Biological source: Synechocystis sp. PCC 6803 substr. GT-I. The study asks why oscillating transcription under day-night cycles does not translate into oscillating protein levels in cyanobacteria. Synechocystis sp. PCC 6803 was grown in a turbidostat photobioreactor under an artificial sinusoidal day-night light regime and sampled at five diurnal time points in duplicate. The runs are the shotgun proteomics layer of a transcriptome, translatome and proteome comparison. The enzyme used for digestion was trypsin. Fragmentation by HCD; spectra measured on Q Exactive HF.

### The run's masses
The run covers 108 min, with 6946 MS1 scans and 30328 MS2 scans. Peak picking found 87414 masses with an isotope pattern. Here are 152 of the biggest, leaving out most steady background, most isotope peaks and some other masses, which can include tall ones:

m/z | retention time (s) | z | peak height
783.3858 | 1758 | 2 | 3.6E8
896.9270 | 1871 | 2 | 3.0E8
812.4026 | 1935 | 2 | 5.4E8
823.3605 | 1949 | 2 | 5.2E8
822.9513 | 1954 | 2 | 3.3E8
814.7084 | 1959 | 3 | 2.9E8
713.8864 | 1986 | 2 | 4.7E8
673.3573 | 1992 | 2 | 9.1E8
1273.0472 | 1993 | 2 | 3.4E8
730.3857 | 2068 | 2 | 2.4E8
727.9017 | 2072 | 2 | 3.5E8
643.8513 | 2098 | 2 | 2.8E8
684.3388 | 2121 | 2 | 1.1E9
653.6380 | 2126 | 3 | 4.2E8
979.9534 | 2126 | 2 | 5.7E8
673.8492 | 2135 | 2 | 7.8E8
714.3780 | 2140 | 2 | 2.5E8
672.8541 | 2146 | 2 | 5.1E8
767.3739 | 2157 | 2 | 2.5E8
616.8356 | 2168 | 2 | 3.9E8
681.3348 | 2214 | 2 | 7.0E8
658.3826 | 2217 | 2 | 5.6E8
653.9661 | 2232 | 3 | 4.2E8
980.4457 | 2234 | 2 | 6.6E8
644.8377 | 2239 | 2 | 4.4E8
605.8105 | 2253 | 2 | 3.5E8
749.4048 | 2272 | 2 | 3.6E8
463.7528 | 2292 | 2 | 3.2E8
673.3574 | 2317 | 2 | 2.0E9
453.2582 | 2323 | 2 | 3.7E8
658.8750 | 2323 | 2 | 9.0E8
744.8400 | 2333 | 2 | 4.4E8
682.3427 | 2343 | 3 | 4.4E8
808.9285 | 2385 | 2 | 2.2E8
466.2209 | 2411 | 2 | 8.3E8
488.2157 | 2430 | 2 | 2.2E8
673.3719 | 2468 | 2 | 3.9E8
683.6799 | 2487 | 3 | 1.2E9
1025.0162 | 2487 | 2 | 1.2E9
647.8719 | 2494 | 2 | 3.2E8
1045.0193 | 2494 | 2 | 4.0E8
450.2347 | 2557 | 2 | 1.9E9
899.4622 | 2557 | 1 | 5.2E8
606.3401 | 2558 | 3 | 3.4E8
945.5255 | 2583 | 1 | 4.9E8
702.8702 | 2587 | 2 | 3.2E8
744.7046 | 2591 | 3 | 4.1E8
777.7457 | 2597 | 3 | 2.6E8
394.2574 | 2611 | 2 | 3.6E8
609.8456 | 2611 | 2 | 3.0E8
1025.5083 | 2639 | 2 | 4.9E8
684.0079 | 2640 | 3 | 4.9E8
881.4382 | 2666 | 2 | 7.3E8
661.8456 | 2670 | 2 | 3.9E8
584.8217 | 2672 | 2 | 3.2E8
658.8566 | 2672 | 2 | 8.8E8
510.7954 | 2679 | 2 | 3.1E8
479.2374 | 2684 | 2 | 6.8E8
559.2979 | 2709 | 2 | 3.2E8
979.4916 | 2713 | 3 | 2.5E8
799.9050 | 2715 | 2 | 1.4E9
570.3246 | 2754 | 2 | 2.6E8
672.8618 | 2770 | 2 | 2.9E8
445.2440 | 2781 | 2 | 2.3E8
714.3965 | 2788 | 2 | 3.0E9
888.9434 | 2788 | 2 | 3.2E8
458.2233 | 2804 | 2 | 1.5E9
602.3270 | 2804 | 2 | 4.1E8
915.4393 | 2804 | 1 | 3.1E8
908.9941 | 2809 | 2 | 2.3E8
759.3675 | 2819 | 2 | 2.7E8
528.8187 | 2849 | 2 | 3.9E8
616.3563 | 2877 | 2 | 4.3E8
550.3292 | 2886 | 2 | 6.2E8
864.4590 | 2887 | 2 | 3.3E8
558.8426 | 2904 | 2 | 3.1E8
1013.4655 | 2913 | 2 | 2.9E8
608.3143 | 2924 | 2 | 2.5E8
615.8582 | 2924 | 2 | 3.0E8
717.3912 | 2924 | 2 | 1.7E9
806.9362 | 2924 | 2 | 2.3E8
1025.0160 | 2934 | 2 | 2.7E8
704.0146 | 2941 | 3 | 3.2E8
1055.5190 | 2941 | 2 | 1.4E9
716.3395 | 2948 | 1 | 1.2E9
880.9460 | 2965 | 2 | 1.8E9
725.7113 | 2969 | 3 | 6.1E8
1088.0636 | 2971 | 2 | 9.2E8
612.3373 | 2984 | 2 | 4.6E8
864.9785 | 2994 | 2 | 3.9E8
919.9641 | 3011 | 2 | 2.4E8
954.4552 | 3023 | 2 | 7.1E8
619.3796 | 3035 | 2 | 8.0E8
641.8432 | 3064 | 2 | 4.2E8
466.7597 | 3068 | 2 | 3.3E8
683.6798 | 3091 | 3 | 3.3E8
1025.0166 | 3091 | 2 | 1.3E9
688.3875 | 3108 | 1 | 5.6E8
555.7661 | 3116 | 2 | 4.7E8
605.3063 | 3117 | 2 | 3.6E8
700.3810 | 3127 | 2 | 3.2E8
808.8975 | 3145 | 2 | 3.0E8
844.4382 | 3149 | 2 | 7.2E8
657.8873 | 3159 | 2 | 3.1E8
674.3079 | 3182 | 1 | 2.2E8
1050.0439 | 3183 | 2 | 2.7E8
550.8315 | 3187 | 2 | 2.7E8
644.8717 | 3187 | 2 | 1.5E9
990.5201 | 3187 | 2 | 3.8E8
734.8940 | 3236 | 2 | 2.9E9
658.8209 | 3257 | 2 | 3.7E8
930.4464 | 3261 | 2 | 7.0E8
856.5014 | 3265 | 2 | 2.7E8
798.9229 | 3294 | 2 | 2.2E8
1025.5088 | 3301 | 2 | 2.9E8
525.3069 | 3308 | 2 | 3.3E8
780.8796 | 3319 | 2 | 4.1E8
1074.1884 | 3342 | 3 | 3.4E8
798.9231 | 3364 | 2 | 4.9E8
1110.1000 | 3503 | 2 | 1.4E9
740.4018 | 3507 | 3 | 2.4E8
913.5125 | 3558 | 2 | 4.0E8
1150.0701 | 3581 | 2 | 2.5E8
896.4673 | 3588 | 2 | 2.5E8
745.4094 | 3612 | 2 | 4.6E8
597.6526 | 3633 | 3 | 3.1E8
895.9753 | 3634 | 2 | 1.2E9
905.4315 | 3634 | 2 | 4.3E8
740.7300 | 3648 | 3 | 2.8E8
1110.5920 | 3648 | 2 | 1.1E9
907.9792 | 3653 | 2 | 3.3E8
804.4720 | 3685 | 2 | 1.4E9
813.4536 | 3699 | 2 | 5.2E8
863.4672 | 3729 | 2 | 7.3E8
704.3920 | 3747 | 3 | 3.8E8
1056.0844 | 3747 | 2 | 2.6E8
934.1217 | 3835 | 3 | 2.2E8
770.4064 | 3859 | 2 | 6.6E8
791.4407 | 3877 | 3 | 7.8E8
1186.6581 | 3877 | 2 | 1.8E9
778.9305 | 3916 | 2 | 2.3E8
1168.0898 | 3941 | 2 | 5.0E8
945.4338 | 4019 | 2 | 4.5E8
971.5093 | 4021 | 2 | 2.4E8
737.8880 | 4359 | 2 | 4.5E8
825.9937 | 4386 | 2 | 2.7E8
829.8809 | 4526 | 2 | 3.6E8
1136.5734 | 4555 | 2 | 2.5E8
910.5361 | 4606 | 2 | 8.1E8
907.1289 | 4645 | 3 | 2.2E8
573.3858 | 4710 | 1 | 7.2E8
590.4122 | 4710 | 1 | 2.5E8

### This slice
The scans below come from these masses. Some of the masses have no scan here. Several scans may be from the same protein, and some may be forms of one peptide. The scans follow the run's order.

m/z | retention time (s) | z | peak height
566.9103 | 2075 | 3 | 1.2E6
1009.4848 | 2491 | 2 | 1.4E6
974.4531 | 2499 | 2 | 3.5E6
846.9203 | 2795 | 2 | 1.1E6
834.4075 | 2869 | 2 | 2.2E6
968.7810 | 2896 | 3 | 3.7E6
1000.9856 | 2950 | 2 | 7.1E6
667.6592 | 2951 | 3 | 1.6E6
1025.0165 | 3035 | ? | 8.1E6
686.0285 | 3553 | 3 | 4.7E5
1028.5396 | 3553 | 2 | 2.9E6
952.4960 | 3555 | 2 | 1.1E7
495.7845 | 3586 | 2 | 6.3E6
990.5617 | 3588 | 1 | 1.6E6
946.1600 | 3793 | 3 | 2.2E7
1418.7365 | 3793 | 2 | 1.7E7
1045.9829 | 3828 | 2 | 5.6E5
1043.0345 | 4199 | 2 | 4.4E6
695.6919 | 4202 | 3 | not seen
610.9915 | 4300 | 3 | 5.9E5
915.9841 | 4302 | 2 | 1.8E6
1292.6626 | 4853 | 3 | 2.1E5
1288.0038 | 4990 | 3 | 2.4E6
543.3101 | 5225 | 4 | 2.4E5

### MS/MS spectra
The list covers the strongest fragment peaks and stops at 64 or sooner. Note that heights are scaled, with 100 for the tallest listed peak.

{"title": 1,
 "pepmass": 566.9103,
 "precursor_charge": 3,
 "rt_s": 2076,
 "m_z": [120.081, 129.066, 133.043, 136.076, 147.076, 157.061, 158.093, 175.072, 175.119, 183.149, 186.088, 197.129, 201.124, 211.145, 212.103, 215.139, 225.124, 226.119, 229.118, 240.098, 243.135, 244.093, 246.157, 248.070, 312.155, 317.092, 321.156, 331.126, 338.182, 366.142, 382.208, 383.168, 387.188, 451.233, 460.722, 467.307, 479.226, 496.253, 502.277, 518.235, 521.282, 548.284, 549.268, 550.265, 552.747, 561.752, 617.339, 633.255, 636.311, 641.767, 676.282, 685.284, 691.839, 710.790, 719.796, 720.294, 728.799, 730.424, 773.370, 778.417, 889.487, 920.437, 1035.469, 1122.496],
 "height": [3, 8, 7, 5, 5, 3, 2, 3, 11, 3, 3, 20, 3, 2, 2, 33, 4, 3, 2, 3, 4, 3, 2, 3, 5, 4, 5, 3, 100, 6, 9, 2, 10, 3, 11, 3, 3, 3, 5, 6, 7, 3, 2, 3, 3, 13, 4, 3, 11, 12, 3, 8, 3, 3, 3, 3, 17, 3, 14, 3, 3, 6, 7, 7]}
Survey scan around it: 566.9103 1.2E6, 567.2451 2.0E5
Candidate peptides: {"EISSC(+57.02)SN(+0.98)FHDFQAR": "almost certain"}
Source protein: Serine--tRNA ligase (serS, P73201)
Peak labels:
  120.081 F immonium
  133.043 C(cam) immonium
  147.076 int. SS-CO
  157.061 int. SS-H2O
  158.093 y1-NH3+
  175.072 int. SS
  175.119 y1+
  201.124 int. IS
  215.139 a2+
  225.124 b2-H2O+
  243.135 b2+
  246.157 y2+
  248.070 int. SC(+57.02)
  312.155 b3-H2O+
  387.188 y6++
  460.722 y7++
  518.235 y8++
  521.282 y4+
  552.747 y9-H2O++
  561.752 y9++
  633.255 y10-NH3++
  636.311 y5+
  641.767 y10++
  676.282 y11-H2O++
  685.284 y11++
  719.796 y12-H2O++
  720.294 y12-H2O++ iso1
  728.799 y12++
  773.370 y6+
  920.437 y7+
  1035.469 y8+
  1122.496 y9+

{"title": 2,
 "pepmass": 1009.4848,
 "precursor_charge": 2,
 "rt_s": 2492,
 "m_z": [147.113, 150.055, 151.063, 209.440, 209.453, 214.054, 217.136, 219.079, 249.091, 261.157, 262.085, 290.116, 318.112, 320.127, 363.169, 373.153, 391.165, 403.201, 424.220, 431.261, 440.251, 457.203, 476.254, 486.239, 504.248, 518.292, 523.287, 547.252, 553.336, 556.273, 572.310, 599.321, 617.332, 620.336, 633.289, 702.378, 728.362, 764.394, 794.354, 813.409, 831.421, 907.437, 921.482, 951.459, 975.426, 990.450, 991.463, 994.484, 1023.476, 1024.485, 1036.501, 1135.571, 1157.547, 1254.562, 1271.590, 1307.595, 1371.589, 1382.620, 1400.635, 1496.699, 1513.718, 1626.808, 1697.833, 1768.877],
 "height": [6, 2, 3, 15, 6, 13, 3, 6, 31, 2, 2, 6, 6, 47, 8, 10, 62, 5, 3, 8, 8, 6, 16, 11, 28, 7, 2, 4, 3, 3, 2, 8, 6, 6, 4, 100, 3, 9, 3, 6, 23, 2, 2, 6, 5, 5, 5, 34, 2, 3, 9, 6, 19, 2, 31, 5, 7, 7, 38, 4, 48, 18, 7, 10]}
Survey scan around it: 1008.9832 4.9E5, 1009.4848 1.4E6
Candidate peptides: {"TM(+15.99)AAILENYYEPSSGQVK selected as M+1": "almost certain"}
Source protein: Serine--tRNA ligase (serS, P73201)
Peak labels:
  147.113 y1+
  219.079 int. M(+15.99)A
  249.091 b2+
  290.116 int. M(+15.99)AA
  320.127 b3+
  363.169 a4+
  373.153 b4-H2O+
  391.165 b4+
  403.201 int. M(+15.99)AAI
  431.261 y4+
  440.251 b5-CH4SO+
  457.203 int. PSSGQ
  476.254 a5+
  486.239 b5-H2O+
  504.248 b5+
  518.292 y5+
  553.336 b6-CH4SO+
  556.273 int. PSSGQV
  599.321 b6-H2O+
  617.332 b6+
  702.378 y7+
  728.362 b7-H2O+
  813.409 y8-H2O+
  831.421 y8+
  994.484 y9+
  1023.476 b9+
  1024.485 b9+ iso1
  1157.547 y10+
  1254.562 y11-NH3+
  1271.590 y11+
  1382.620 y12-H2O+
  1400.635 y12+
  1496.699 y13-NH3+
  1513.718 y13+
  1626.808 y14+
  1697.833 y15+
  1768.877 y16+

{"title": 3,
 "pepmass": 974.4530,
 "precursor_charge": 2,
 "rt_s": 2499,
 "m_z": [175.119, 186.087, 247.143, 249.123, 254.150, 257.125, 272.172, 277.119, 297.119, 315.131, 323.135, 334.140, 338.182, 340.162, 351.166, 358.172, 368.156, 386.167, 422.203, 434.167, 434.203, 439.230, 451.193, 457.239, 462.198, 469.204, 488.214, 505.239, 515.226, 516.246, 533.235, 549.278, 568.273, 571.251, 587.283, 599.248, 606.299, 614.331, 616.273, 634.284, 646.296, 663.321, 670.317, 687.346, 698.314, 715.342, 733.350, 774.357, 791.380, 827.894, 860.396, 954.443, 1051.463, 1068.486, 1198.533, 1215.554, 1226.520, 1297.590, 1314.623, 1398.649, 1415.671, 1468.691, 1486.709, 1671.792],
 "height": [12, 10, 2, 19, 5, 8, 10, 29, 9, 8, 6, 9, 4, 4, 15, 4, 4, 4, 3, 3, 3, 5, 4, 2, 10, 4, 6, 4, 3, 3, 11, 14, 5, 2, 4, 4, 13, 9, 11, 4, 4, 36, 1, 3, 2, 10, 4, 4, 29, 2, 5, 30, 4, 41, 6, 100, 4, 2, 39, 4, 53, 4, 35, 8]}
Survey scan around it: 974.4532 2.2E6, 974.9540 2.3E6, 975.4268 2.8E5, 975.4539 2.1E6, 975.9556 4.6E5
Candidate peptides: {"FEGQATVFNYQGGPNYR": "almost certain"}
Source protein: Probable adenylyltransferase/sulfurtransferase MoeZ (moeB, P74344)
Peak labels:
  175.119 y1+
  186.087 int. GQ
  247.143 int. VF
  249.123 a2+
  257.125 int. GQA
  277.119 b2+
  297.119 int. EGQ-H2O
  315.131 int. EGQ
  334.140 b3+
  338.182 y2+
  340.162 int. QGGP
  358.172 int. GQAT
  386.167 int. EGQA
  434.203 a4+
  462.198 b4+
  505.239 a5+
  515.226 b5-H2O+
  533.235 b5+
  549.278 y4+
  606.299 y5+
  616.273 b6-H2O+
  634.284 b6+
  646.296 y6-NH3+
  663.321 y6+
  715.342 b7-H2O+
  733.350 b7+
  774.357 y7-NH3+
  791.380 y7+
  954.443 y8+
  1051.463 y9-NH3+
  1068.486 y9+
  1198.533 y10-NH3+
  1215.554 y10+
  1297.590 y11-NH3+
  1314.623 y11+
  1398.649 y12-NH3+
  1415.671 y12+
  1468.691 y13-H2O+
  1486.709 y13+
  1671.792 y15+

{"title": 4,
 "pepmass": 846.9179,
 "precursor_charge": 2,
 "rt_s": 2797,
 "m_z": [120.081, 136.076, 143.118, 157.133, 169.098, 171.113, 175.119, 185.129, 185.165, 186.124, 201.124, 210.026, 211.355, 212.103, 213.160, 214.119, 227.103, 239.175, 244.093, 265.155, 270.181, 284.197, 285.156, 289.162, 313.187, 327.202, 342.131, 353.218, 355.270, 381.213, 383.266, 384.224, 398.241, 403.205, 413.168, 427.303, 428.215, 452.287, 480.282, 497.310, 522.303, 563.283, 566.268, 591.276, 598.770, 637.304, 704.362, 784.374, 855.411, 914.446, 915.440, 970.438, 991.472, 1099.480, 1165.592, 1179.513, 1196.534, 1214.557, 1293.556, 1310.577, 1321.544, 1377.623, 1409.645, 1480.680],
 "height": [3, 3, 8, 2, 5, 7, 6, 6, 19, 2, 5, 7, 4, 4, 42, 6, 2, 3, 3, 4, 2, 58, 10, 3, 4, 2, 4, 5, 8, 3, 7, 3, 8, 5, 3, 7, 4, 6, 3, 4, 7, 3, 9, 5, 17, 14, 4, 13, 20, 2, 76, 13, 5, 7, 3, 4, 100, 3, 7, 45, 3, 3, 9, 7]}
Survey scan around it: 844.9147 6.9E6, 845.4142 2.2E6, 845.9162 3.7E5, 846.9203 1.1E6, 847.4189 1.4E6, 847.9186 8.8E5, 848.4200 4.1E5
Candidate peptides: {"VLAVNPEDAFAYNNR": "almost certain"}
Source protein: Sll0886 protein (sll0886, Q55362)
Peak labels:
  120.081 F immonium
  136.076 Y immonium
  143.118 int. AV-CO
  157.133 int. LA-CO
  171.113 int. AV
  175.119 y1+
  185.129 int. LA
  185.165 a2+
  186.124 int. VN-CO
  212.103 int. NP
  213.160 b2+
  214.119 int. VN
  227.103 int. PE
  284.197 b3+
  285.156 int. AVN
  289.162 y2+
  342.131 int. PED
  355.270 a4+
  383.266 b4+
  398.241 int. LAVN
  403.205 y3+
  413.168 int. PEDA
  480.282 b5-NH3+
  497.310 b5+
  566.268 y4+
  598.770 y10++
  637.304 y5+
  784.374 y6+
  855.411 y7+
  970.438 y8+
  1099.480 y9+
  1179.513 y10-NH3+
  1196.534 y10+
  1293.556 y11-NH3+
  1310.577 y11+
  1409.645 y12+
  1480.680 y13+

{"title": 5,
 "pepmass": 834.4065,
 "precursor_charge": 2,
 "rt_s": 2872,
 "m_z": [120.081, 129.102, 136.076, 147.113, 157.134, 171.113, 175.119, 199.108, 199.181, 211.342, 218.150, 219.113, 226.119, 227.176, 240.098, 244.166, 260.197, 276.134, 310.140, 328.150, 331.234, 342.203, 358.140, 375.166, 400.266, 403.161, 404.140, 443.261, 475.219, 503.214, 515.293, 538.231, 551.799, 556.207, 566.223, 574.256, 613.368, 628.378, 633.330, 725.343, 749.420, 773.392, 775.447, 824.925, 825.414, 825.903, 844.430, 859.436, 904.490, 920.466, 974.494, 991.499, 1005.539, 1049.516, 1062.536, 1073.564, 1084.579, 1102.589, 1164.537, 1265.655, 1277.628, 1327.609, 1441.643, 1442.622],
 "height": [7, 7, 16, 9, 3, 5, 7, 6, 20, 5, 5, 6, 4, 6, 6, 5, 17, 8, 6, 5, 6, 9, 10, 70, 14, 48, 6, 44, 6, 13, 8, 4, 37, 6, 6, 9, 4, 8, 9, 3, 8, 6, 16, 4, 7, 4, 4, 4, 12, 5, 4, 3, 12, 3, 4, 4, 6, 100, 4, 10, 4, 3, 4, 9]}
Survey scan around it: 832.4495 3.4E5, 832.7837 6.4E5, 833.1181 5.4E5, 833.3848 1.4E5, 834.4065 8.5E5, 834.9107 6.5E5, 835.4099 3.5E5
Candidate peptides: {"LIDYDQFC(+57.02)GIPQAK": "almost certain"}
Source protein: Probable adenylyltransferase/sulfurtransferase MoeZ (moeB, P74344)
Peak labels:
  120.081 F immonium
  129.102 y1-H2O+
  136.076 Y immonium
  147.113 y1+
  199.181 a2+
  218.150 y2+
  227.176 b2+
  342.203 b3+
  443.261 y4+
  613.368 y6+
  773.392 y7+
  825.903 p-NH3++
  920.466 y8+
  1441.643 y12+

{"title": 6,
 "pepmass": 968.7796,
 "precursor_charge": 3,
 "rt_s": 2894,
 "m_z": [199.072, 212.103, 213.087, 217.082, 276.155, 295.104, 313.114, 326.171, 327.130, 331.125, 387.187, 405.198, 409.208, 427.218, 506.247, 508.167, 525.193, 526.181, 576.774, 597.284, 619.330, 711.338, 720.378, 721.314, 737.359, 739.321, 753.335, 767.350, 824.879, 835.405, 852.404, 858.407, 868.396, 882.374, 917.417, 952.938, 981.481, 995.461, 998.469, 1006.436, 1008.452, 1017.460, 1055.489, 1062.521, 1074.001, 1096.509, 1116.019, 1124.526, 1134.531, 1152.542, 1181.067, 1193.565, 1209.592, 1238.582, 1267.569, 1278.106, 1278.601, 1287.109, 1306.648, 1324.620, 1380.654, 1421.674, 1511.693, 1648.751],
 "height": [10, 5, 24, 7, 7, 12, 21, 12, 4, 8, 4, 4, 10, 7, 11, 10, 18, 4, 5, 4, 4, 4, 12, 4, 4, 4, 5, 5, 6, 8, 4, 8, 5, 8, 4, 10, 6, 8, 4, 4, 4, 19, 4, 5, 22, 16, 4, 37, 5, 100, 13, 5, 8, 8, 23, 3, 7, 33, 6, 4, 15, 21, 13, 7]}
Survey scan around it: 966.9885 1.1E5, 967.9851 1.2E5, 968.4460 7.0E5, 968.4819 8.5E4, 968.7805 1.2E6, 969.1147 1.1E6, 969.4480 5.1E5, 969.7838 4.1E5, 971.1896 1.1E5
Candidate peptides: unknown

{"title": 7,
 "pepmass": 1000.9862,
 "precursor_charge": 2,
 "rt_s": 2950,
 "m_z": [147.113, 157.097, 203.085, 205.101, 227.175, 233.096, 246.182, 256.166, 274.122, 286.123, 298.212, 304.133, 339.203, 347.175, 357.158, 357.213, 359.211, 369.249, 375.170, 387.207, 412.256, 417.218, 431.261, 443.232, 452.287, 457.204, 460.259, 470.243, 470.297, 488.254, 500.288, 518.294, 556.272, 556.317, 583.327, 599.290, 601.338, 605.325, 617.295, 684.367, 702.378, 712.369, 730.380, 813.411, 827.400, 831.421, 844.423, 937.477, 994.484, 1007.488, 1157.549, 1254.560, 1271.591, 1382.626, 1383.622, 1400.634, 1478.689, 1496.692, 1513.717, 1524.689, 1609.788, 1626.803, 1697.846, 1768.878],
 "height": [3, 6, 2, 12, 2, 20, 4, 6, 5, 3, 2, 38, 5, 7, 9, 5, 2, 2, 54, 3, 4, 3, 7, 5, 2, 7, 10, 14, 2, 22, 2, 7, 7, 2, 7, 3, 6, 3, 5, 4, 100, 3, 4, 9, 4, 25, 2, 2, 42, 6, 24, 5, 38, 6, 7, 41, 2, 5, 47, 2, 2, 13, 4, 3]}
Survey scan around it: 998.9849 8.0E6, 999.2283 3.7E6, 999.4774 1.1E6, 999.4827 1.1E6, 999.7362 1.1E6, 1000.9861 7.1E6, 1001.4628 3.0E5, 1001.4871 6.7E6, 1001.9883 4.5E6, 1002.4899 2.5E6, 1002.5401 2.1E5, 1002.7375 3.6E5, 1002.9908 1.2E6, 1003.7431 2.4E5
Candidate peptides: {"TMAAILENYYEPSSGQVK": "almost certain"}
Source protein: Serine--tRNA ligase (serS, P73201)
Peak labels:
  147.113 y1+
  203.085 int. MA
  205.101 a2+
  227.175 int. IL
  233.096 b2+
  246.182 y2+
  256.166 int. AAI
  274.122 int. MAA
  286.123 b3-H2O+
  298.212 int. AIL
  304.133 b3+
  347.175 a4+
  357.158 b4-H2O+
  357.213 y3-NH3+
  369.249 int. AAIL
  375.170 b4+
  387.207 int. MAAI
  431.261 y4+
  457.204 int. PSSGQ
  460.259 a5+
  470.243 b5-H2O+
  488.254 b5+
  500.288 y5-H2O+
  518.294 y5+
  556.272 int. PSSGQV
  583.327 b6-H2O+
  601.338 b6+
  605.325 y6+
  684.367 y7-H2O+
  702.378 y7+
  712.369 b7-H2O+
  730.380 b7+
  813.411 y8-H2O+
  827.400 b8-NH3+
  831.421 y8+
  844.423 b8+
  994.484 y9+
  1007.488 b9+
  1157.549 y10+
  1254.560 y11-NH3+
  1271.591 y11+
  1382.626 y12-H2O+
  1383.622 y12-H2O+ iso1
  1400.634 y12+
  1496.692 y13-NH3+
  1513.717 y13+
  1609.788 y14-NH3+
  1626.803 y14+
  1697.846 y15+
  1768.878 y16+

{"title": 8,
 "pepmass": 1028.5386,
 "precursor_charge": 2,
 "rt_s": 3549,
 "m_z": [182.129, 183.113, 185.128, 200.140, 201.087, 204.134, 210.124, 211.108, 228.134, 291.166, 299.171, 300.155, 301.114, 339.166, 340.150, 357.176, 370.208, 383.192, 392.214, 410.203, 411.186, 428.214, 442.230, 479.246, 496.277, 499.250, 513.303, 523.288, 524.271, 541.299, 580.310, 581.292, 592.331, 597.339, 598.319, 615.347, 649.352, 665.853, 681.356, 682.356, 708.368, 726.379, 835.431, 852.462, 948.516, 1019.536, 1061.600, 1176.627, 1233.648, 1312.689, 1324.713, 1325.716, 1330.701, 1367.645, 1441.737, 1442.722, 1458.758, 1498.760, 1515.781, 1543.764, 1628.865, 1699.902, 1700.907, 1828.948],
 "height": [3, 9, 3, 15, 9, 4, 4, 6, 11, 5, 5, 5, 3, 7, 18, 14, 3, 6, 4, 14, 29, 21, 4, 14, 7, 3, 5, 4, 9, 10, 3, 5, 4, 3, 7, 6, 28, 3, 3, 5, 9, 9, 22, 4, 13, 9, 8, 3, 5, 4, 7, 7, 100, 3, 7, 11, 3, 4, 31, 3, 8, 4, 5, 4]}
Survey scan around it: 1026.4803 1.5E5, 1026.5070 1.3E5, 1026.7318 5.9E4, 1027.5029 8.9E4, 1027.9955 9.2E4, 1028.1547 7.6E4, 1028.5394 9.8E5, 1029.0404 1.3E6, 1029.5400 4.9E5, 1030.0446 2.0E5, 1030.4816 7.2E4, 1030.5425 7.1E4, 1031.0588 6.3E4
Candidate peptides: {"QVEALGQPGDILWGLSTSGK": "almost certain"}
Source protein: Phosphoheptose isomerase (gmhA, Q55797)
Peak labels:
  185.128 int. AL
  200.140 a2+
  201.087 int. EA
  204.134 y2+
  210.124 b2-H2O+
  211.108 b2-NH3+
  228.134 b2+
  291.166 y3+
  299.171 int. LGQ
  300.155 int. VEA
  339.166 b3-H2O+
  340.150 b3-NH3+
  357.176 b3+
  370.208 int. ALGQ
  383.192 int. PGDI
  392.214 y4+
  410.203 b4-H2O+
  411.186 b4-NH3+
  428.214 b4+
  479.246 y5+
  496.277 int. PGDIL
  513.303 a5+
  523.288 b5-H2O+
  524.271 b5-NH3+
  541.299 b5+
  580.310 b6-H2O+
  581.292 b6-NH3+
  592.331 y6+
  598.319 b6+
  649.352 y7+
  665.853 y13++
  682.356 int. PGDILW
  708.368 b7-H2O+
  726.379 b7+
  835.431 y8+
  948.516 y9+
  1019.536 p-H2O++
  1061.600 y10+
  1176.627 y11+
  1233.648 y12+
  1312.689 y13-H2O+
  1330.701 y13+
  1441.737 y14-NH3+
  1458.758 y14+
  1498.760 y15-NH3+
  1515.781 y15+
  1628.865 y16+
  1699.902 y17+
  1700.907 y17+ iso1
  1828.948 y18+

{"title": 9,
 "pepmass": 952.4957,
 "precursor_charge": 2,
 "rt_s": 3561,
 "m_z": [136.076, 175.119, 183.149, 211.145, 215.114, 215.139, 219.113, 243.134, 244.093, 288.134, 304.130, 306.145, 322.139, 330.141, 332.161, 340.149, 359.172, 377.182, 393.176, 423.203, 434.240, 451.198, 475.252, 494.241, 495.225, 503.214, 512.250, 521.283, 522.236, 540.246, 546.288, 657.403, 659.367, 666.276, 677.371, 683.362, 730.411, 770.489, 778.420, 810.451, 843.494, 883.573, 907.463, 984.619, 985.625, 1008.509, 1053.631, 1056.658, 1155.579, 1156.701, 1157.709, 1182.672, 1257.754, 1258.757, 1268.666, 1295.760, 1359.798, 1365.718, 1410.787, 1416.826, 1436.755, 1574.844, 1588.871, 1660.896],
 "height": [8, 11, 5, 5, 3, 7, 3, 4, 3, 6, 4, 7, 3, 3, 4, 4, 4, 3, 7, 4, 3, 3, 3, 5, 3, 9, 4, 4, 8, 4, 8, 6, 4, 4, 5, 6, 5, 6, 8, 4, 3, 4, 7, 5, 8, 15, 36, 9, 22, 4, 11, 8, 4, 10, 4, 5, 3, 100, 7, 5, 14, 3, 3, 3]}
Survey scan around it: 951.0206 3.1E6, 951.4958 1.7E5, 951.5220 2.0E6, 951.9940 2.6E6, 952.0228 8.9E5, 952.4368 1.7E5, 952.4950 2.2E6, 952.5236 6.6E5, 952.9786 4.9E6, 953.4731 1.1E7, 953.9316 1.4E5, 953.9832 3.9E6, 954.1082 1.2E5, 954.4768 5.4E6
Candidate peptides: {"GGGASYDLEPILAIAAEQK selected as M+1": "almost certain"}
Source protein: Serine--tRNA ligase (serS, P73201)
Peak labels:
  136.076 Y immonium
  304.130 int. ASY-H2O
  322.139 int. ASY
  330.141 b5+
  475.252 y4+
  546.288 y5+
  659.367 y6+
  730.411 y7+
  778.420 y14-H2O++
  843.494 y8+
  1053.631 y10+
  1155.579 b12-H2O+
  1182.672 y11+
  1295.760 y12+
  1410.787 y13+
  1660.896 y15+

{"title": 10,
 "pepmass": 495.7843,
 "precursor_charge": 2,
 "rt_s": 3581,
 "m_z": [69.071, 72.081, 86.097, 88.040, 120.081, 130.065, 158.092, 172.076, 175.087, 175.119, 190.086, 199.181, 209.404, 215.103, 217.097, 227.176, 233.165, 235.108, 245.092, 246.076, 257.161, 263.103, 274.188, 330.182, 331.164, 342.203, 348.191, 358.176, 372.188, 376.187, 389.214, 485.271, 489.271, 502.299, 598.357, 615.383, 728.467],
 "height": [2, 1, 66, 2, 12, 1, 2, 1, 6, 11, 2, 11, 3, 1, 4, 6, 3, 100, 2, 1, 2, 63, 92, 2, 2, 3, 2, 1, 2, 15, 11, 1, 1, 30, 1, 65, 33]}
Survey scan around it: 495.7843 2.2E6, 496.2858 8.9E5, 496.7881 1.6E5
Candidate peptides: {"DFILLDVR": "almost certain"}
Source protein: Probable adenylyltransferase/sulfurtransferase MoeZ (moeB, P74344)
Peak labels:
  72.081 V immonium
  86.097 L/I immonium
  88.040 a1+
  120.081 F immonium
  158.092 y1-NH3+
  175.119 y1+
  199.181 int. IL-CO
  215.103 int. DV
  227.176 int. IL
  235.108 a2+
  245.092 b2-H2O+
  257.161 y2-NH3+
  263.103 b2+
  274.188 y2+
  342.203 int. LLD
  348.191 a3+
  358.176 b3-H2O+
  372.188 y3-NH3+
  376.187 b3+
  389.214 y3+
  485.271 y4-NH3+
  489.271 b4+
  502.299 y4+
  598.357 y5-NH3+
  615.383 y5+
  728.467 y6+

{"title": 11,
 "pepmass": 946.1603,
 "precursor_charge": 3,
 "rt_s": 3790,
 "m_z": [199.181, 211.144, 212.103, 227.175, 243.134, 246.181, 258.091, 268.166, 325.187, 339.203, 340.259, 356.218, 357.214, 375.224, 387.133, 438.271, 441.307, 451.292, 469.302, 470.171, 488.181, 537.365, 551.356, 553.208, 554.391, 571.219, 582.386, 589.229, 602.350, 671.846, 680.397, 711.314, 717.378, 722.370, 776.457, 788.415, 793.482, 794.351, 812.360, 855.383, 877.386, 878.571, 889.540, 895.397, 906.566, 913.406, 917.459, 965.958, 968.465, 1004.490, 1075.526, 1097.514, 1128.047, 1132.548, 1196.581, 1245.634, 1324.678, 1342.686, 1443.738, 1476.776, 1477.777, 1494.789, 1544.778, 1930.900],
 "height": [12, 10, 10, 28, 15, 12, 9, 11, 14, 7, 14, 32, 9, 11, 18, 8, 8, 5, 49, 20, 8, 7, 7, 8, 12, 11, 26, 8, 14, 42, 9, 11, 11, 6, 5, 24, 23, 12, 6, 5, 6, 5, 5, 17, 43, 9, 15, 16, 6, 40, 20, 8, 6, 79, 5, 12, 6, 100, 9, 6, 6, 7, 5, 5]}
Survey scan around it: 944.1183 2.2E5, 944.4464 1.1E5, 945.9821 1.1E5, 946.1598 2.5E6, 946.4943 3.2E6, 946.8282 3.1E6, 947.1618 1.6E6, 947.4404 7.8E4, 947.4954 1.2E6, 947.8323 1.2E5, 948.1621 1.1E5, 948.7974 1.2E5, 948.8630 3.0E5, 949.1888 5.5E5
Candidate peptides: {"LLLELPNLPC(+57.02)ETTPIGASEADNIEVK": "almost certain"}
Source protein: Serine--tRNA ligase (serS, P73201)
Peak labels:
  199.181 a2+
  211.144 int. LP
  212.103 int. PN
  227.175 b2+
  243.134 int. LE
  246.181 y2+
  258.091 int. PC(+57.02)
  268.166 int. PIG
  325.187 int. LPN
  339.203 int. PIGA
  340.259 b3+
  356.218 int. LLE
  357.214 y3-H2O+
  375.224 y3+
  387.133 int. PC(+57.02)E
  438.271 int. LPNL
  441.307 a4+
  451.292 b4-H2O+
  469.302 b4+
  488.181 int. PC(+57.02)ET
  554.391 a5+
  582.386 b5+
  589.229 int. PC(+57.02)ETT
  602.350 y5+
  671.846 y13++
  711.314 int. PNLPC(+57.02)E
  717.378 y6+
  722.370 y14++
  776.457 b7-NH3+
  788.415 y7+
  793.482 b7+
  878.571 a8+
  889.540 b8-NH3+
  906.566 b8+
  917.459 y8+
  965.958 y18++
  1004.490 y9+
  1075.526 y10+
  1128.047 y21++
  1132.548 y11+
  1245.634 y12+
  1324.678 y13-H2O+
  1342.686 y13+
  1443.738 y14+
  1476.776 b13-H2O+
  1477.777 b13-H2O+ iso1
  1494.789 b13+
  1544.778 y15+
  1930.900 y18+

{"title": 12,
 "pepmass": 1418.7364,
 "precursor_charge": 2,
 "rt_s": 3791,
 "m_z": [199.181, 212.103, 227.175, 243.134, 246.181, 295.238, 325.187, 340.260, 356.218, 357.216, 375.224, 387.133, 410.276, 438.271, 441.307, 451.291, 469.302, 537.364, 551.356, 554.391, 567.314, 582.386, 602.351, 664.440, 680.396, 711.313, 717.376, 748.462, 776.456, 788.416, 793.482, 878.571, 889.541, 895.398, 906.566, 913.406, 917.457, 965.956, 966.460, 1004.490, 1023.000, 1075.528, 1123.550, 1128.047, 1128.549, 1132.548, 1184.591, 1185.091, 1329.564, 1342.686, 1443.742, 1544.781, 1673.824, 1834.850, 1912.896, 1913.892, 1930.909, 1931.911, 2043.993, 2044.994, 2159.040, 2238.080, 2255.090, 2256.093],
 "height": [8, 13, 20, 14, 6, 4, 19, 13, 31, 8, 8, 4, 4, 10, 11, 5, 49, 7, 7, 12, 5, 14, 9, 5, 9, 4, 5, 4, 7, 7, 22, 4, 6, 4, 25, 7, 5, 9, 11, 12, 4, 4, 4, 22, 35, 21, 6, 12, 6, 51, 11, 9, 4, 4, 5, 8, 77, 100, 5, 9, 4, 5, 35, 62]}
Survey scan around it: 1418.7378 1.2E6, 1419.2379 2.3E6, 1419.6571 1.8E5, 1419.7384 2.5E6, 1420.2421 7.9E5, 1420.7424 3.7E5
The same neutral mass as scan 11, in a different charge state and at about the same time. The peaks in common include scan 11's y10+, y11+, y13+, y14+, y15+, y18+, y18++ and y21++.
Candidate peptides: {"LLLELPNLPC(+57.02)ETTPIGASEADNIEVK": "almost certain"}
Source protein: Serine--tRNA ligase (serS, P73201)
Peak labels:
  199.181 a2+
  212.103 int. PN
  227.175 b2+
  243.134 int. LE
  246.181 y2+
  325.187 int. LPN
  340.260 b3+
  356.218 int. LLE
  357.216 y3-H2O+
  375.224 y3+
  387.133 int. PC(+57.02)E
  438.271 int. LPNL
  441.307 a4+
  451.291 b4-H2O+
  469.302 b4+
  554.391 a5+
  582.386 b5+
  602.351 y5+
  711.313 int. PNLPC(+57.02)E
  717.376 y6+
  776.456 b7-NH3+
  788.416 y7+
  793.482 b7+
  878.571 a8+
  889.541 b8-NH3+
  906.566 b8+
  917.457 y8+
  965.956 y18++
  966.460 y18++ iso1
  1004.490 y9+
  1075.528 y10+
  1128.047 y21++
  1128.549 y21++ iso1
  1132.548 y11+
  1184.591 y22++
  1185.091 y22++ iso1
  1342.686 y13+
  1443.742 y14+
  1544.781 y15+
  1673.824 y16+
  1912.896 y18-H2O+
  1913.892 y18-NH3+
  1930.909 y18+
  1931.911 y18+ iso1
  2043.993 y19+
  2044.994 y19+ iso1
  2255.090 y21+
  2256.093 y21+ iso1

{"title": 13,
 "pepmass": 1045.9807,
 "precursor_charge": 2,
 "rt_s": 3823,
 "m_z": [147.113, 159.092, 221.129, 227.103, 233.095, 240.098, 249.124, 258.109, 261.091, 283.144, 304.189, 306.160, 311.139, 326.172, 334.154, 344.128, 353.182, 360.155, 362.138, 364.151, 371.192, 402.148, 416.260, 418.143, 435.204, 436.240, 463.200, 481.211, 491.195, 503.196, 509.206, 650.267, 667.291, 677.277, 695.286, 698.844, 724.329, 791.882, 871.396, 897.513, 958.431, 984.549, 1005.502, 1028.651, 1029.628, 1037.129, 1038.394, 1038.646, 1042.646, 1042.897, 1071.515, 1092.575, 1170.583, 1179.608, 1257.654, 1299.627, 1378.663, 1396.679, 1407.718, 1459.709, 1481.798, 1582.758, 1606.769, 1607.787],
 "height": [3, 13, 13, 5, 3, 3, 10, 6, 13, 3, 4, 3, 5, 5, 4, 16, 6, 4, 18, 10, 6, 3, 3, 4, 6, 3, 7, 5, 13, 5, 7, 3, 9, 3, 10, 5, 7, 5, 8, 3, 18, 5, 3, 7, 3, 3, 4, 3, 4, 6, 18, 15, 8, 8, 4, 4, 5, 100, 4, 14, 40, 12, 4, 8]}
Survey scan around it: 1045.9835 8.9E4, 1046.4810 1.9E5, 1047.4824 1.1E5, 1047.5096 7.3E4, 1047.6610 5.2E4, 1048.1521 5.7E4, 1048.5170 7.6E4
Candidate peptides: {"METFWPEVLSFC(+57.02)QSTTK": "almost certain"}
Source protein: Monophosphatase (sll1329, P74542)
Peak labels:
  147.113 y1+
  159.092 W immonium
  221.129 int. TF-CO
  227.103 int. PE
  233.095 a2+
  249.124 int. TF
  261.091 b2+
  306.160 int. FW-CO
  326.172 int. PEV
  334.154 int. FW
  344.128 b3-H2O+
  362.138 b3+
  435.204 int. TFW
  436.240 y4+
  481.211 a4+
  491.195 b4-H2O+
  509.206 b4+
  667.291 a5+
  677.277 b5-H2O+
  695.286 b5+
  698.844 y12++
  724.329 y6+
  791.882 y13++
  871.396 y7+
  958.431 y8+
  1071.515 y9+
  1170.583 y10+
  1299.627 y11+
  1378.663 y12-H2O+
  1396.679 y12+
  1582.758 y13+

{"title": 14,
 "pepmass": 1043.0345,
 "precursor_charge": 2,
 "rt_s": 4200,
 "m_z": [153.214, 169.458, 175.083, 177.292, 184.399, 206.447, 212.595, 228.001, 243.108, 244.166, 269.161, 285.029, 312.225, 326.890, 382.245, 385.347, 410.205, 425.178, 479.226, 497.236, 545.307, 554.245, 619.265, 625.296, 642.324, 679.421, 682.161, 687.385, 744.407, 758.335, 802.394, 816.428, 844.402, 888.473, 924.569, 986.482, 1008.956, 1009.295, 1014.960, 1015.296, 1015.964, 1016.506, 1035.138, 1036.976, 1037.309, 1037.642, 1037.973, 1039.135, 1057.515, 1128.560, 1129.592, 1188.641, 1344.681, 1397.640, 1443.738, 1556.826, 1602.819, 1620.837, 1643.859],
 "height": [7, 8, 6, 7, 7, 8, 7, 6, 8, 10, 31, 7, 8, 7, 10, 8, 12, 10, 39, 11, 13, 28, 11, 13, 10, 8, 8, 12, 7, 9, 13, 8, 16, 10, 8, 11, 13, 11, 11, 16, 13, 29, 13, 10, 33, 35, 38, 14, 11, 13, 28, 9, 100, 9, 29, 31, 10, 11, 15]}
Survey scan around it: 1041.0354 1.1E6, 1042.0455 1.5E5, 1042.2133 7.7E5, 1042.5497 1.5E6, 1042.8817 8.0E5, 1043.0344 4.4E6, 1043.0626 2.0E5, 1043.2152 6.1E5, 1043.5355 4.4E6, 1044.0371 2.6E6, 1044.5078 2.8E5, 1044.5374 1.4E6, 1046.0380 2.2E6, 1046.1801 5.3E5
Candidate peptides: {"AAGNQSLVSQLEAEAAYLHL": "almost certain"}
Source protein: Ssr0692 protein (ssr0692, P74791)
Peak labels:
  243.108 int. AGN
  269.161 y2+
  382.245 y3+
  425.178 b5-NH3+
  545.307 y4+
  625.296 b7-NH3+
  642.324 b7+
  687.385 y6+
  816.428 y7+
  1016.506 y9+
  1129.592 y10+
  1344.681 y12+
  1443.738 y13+
  1556.826 y14+
  1643.859 y15+

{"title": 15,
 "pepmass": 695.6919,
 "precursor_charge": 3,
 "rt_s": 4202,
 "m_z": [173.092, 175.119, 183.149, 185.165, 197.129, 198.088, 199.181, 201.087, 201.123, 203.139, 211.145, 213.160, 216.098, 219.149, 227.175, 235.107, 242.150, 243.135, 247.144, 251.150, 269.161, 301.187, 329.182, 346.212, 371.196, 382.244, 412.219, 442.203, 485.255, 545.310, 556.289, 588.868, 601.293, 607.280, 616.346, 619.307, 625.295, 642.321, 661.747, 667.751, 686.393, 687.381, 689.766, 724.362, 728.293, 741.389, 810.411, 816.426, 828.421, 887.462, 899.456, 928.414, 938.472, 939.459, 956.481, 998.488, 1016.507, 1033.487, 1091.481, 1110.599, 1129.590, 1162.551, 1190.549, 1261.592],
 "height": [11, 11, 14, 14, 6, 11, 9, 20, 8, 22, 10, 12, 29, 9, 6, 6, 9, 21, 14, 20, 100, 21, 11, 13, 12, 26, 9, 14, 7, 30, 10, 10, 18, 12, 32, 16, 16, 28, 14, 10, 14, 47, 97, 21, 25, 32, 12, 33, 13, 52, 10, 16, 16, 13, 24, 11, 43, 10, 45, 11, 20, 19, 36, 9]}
Same neutral mass as scan 14, at another charge and at about the same time. Recurring here: scan 14's b7+, y2+, y3+, y4+, y6+, y7+, y9+ and y10+.
Candidate peptides: {"AAGNQSLVSQLEAEAAYLHL": "almost certain"}
Source protein: Ssr0692 protein (ssr0692, P74791)
Peak labels:
  173.092 int. EA-CO
  185.165 int. LV-CO
  198.088 int. QS-H2O
  201.087 int. EA
  201.123 int. SL
  213.160 int. LV
  216.098 int. QS
  235.107 int. AY
  242.150 int. QL
  243.135 int. LE
  251.150 y2-H2O+
  269.161 y2+
  329.182 int. QSL
  371.196 int. QLE
  382.244 y3+
  442.203 b5+
  485.255 int. AYLH
  545.310 y4+
  556.289 y10-H2O++
  616.346 y5+
  625.295 b7-NH3+
  642.321 b7+
  687.381 y6+
  724.362 b8-NH3+
  741.389 b8+
  810.411 b9-H2O+
  816.426 y7+
  828.421 b9+
  887.462 y8+
  938.472 b10-H2O+
  939.459 b10-NH3+
  956.481 b10+
  998.488 y9-H2O+
  1016.507 y9+
  1129.590 y10+

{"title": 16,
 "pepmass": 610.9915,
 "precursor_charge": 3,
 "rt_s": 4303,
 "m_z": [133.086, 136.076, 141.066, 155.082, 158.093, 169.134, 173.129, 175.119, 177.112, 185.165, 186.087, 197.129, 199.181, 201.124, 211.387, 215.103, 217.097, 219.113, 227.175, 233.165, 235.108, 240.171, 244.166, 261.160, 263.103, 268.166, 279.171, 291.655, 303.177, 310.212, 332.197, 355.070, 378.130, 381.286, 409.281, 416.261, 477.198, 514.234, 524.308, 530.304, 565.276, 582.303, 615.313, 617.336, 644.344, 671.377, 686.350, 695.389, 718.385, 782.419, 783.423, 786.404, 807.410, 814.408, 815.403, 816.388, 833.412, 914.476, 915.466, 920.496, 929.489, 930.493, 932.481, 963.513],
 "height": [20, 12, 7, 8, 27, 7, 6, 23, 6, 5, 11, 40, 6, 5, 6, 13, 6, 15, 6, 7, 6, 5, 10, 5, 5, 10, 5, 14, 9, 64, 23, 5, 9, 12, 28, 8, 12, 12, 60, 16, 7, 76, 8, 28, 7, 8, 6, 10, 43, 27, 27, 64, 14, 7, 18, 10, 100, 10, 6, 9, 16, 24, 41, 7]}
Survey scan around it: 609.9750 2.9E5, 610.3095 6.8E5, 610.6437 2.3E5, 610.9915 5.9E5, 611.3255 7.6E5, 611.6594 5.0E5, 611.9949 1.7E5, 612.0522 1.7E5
Candidate peptides: {"(+26.02)-IGLVDFDIVDTSNLQR": "highly likely"}
Source protein: Probable adenylyltransferase/sulfurtransferase MoeZ (moeB, P74344)
Peak labels:
  158.093 y1-NH3+
  169.134 a2+
  175.119 y1+
  197.129 b2+
  215.103 int. VD
  235.108 int. DF-CO
  263.103 int. DF
  303.177 y2+
  310.212 b3+
  378.130 int. DFD
  381.286 a4+
  409.281 b4+
  416.261 y3+
  477.198 int. VDFD
  524.308 b5+
  530.304 y4+
  617.336 y5+
  671.377 b6+
  718.385 y6+
  786.404 b7+
  815.403 y7-H2O+
  816.388 y7-NH3+
  833.412 y7+
  914.476 y8-H2O+
  932.481 y8+

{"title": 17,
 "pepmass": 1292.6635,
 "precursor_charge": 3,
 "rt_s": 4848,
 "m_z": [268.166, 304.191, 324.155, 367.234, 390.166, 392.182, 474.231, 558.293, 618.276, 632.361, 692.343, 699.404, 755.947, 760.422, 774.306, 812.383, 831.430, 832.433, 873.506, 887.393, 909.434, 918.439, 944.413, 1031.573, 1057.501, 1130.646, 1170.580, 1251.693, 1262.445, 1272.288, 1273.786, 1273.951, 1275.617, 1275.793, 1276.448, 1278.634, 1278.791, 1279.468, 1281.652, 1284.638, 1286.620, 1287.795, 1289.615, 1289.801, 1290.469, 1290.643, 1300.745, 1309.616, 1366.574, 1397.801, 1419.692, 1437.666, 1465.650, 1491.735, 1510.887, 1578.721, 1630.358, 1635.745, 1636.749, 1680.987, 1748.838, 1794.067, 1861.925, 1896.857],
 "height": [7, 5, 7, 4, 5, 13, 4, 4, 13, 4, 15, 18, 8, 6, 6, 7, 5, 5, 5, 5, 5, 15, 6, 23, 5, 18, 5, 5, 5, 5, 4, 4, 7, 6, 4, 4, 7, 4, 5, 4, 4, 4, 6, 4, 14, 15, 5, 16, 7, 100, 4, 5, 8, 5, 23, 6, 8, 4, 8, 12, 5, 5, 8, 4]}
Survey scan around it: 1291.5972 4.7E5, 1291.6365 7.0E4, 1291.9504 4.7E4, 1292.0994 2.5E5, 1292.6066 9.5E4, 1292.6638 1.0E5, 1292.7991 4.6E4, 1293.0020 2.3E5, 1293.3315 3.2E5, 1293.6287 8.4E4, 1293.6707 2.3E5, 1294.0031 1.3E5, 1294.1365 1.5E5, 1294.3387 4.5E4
Candidate peptides: {"DLYPEPPPPGM(+15.99)VPSC(+57.02)SEGGVLGILPGIVGTIQATEALK": "highly likely"}
Source protein: Probable adenylyltransferase/sulfurtransferase MoeZ (moeB, P74344)
Peak labels:
  268.166 int. LPG
  324.155 int. PEP
  367.234 int. PGIV
  390.166 int. YPE
  392.182 b3+
  618.276 b5+
  632.361 y6+
  699.404 y14++
  755.947 y15++
  760.422 y7+
  812.383 b7+
  873.506 y8+
  909.434 b8+
  1031.573 y10+
  1130.646 y11+
  1300.745 y13+
  1309.616 b12+
  1397.801 y14+
  1510.887 y15+
  1680.987 y17+
  1794.067 y18+

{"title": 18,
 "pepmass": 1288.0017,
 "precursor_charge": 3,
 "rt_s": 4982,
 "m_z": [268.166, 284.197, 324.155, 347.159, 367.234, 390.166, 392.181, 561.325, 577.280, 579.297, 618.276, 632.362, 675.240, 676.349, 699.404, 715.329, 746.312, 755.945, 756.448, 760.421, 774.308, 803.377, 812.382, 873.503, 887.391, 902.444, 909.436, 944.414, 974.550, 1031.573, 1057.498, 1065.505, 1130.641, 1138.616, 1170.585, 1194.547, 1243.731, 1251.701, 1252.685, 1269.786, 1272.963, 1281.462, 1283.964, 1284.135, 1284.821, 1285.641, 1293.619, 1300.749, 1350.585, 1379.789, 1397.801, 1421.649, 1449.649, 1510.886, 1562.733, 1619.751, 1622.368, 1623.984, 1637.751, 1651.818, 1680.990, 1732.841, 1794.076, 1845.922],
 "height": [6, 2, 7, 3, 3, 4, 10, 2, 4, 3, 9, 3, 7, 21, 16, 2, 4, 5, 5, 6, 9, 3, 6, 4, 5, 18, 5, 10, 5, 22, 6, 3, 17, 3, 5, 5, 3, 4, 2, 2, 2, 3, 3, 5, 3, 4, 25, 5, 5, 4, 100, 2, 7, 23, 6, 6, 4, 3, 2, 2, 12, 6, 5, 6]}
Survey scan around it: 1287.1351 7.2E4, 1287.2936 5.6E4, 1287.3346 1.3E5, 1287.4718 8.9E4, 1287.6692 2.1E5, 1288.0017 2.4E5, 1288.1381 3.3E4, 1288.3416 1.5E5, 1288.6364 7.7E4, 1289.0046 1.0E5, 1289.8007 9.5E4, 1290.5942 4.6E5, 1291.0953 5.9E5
Candidate peptides: {"DLYPEPPPPGMVPSC(+57.02)SEGGVLGILPGIVGTIQATEALK selected as M+2": "almost certain"}
Source protein: Probable adenylyltransferase/sulfurtransferase MoeZ (moeB, P74344)
Peak labels:
  268.166 int. LPG
  284.197 int. LGI
  324.155 int. PEP
  367.234 int. PGIV
  390.166 int. YPE
  392.181 b3+
  561.325 y5+
  577.280 int. PPPPGM
  579.297 int. PPPGMV
  618.276 b5+
  632.362 y6+
  699.404 y14++
  715.329 b6+
  755.945 y15++
  756.448 y15++ iso1
  760.421 y7+
  812.382 b7+
  873.503 y8+
  909.436 b8+
  974.550 y9+
  1031.573 y10+
  1130.641 y11+
  1194.547 b11+
  1243.731 y12+
  1293.619 b12+
  1300.749 y13+
  1379.789 y14-H2O+
  1397.801 y14+
  1510.886 y15+
  1680.990 y17+
  1794.076 y18+

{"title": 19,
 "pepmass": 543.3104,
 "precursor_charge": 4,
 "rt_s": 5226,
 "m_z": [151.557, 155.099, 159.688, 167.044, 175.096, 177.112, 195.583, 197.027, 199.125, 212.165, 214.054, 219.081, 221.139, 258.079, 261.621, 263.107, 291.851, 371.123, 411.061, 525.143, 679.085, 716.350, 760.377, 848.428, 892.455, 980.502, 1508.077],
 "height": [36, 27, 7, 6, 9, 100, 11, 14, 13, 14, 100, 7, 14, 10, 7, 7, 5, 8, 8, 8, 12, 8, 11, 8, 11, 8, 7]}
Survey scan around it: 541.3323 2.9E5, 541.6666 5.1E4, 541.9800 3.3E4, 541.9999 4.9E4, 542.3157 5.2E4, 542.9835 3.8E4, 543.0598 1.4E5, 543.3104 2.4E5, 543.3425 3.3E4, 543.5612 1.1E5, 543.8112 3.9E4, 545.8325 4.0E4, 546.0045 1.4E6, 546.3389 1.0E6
Candidate peptides: unknown

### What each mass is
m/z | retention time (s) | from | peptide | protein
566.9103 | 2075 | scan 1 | EISSC(+57.02)SN(+0.98)FHDFQAR | serS
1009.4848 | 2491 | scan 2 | TM(+15.99)AAILENYYEPSSGQVK selected as M+1 | serS
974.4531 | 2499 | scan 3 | FEGQATVFNYQGGPNYR | moeB
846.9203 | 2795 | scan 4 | VLAVNPEDAFAYNNR | Sll0886 protein (Q55362)
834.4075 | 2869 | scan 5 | LIDYDQFC(+57.02)GIPQAK | moeB
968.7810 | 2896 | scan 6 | unknown | -
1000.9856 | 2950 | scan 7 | TMAAILENYYEPSSGQVK | serS
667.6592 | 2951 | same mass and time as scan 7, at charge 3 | TMAAILENYYEPSSGQVK | serS
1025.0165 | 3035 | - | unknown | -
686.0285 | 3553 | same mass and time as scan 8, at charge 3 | QVEALGQPGDILWGLSTSGK | gmhA
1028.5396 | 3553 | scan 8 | QVEALGQPGDILWGLSTSGK | gmhA
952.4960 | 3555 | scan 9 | GGGASYDLEPILAIAAEQK selected as M+1 | serS
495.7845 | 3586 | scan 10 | DFILLDVR | moeB
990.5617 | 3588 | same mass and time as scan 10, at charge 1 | DFILLDVR | moeB
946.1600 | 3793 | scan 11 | LLLELPNLPC(+57.02)ETTPIGASEADNIEVK | serS
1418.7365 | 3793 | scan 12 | LLLELPNLPC(+57.02)ETTPIGASEADNIEVK | serS
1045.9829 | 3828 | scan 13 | METFWPEVLSFC(+57.02)QSTTK | Monophosphatase (P74542)
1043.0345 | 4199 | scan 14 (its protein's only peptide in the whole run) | AAGNQSLVSQLEAEAAYLHL | Ssr0692 protein (P74791) (rests on one peptide)
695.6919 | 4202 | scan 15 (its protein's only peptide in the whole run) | AAGNQSLVSQLEAEAAYLHL | Ssr0692 protein (P74791) (rests on one peptide)
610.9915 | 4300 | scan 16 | (+26.02)-IGLVDFDIVDTSNLQR | moeB
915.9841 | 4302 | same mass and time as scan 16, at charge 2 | (+26.02)-IGLVDFDIVDTSNLQR | moeB
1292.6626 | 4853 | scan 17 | DLYPEPPPPGM(+15.99)VPSC(+57.02)SEGGVLGILPGIVGTIQATEALK | moeB
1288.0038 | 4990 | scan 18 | DLYPEPPPPGMVPSC(+57.02)SEGGVLGILPGIVGTIQATEALK selected as M+2 | moeB
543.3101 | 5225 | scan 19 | unknown | -

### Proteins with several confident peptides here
- Scans 1, 2, 7, 9, 11 and 12: 4 peptides of Serine--tRNA ligase (serS, P73201). These scans cover residues 22-40, 106-131, 356-369 and 399-416 of its 430 residues.
- Scans 3, 5, 10, 16, 17 and 18: 5 peptides of Probable adenylyltransferase/sulfurtransferase MoeZ (moeB, P74344). These scans cover residues 65-80, 164-218, 258-271 and 299-306 of its 392 residues.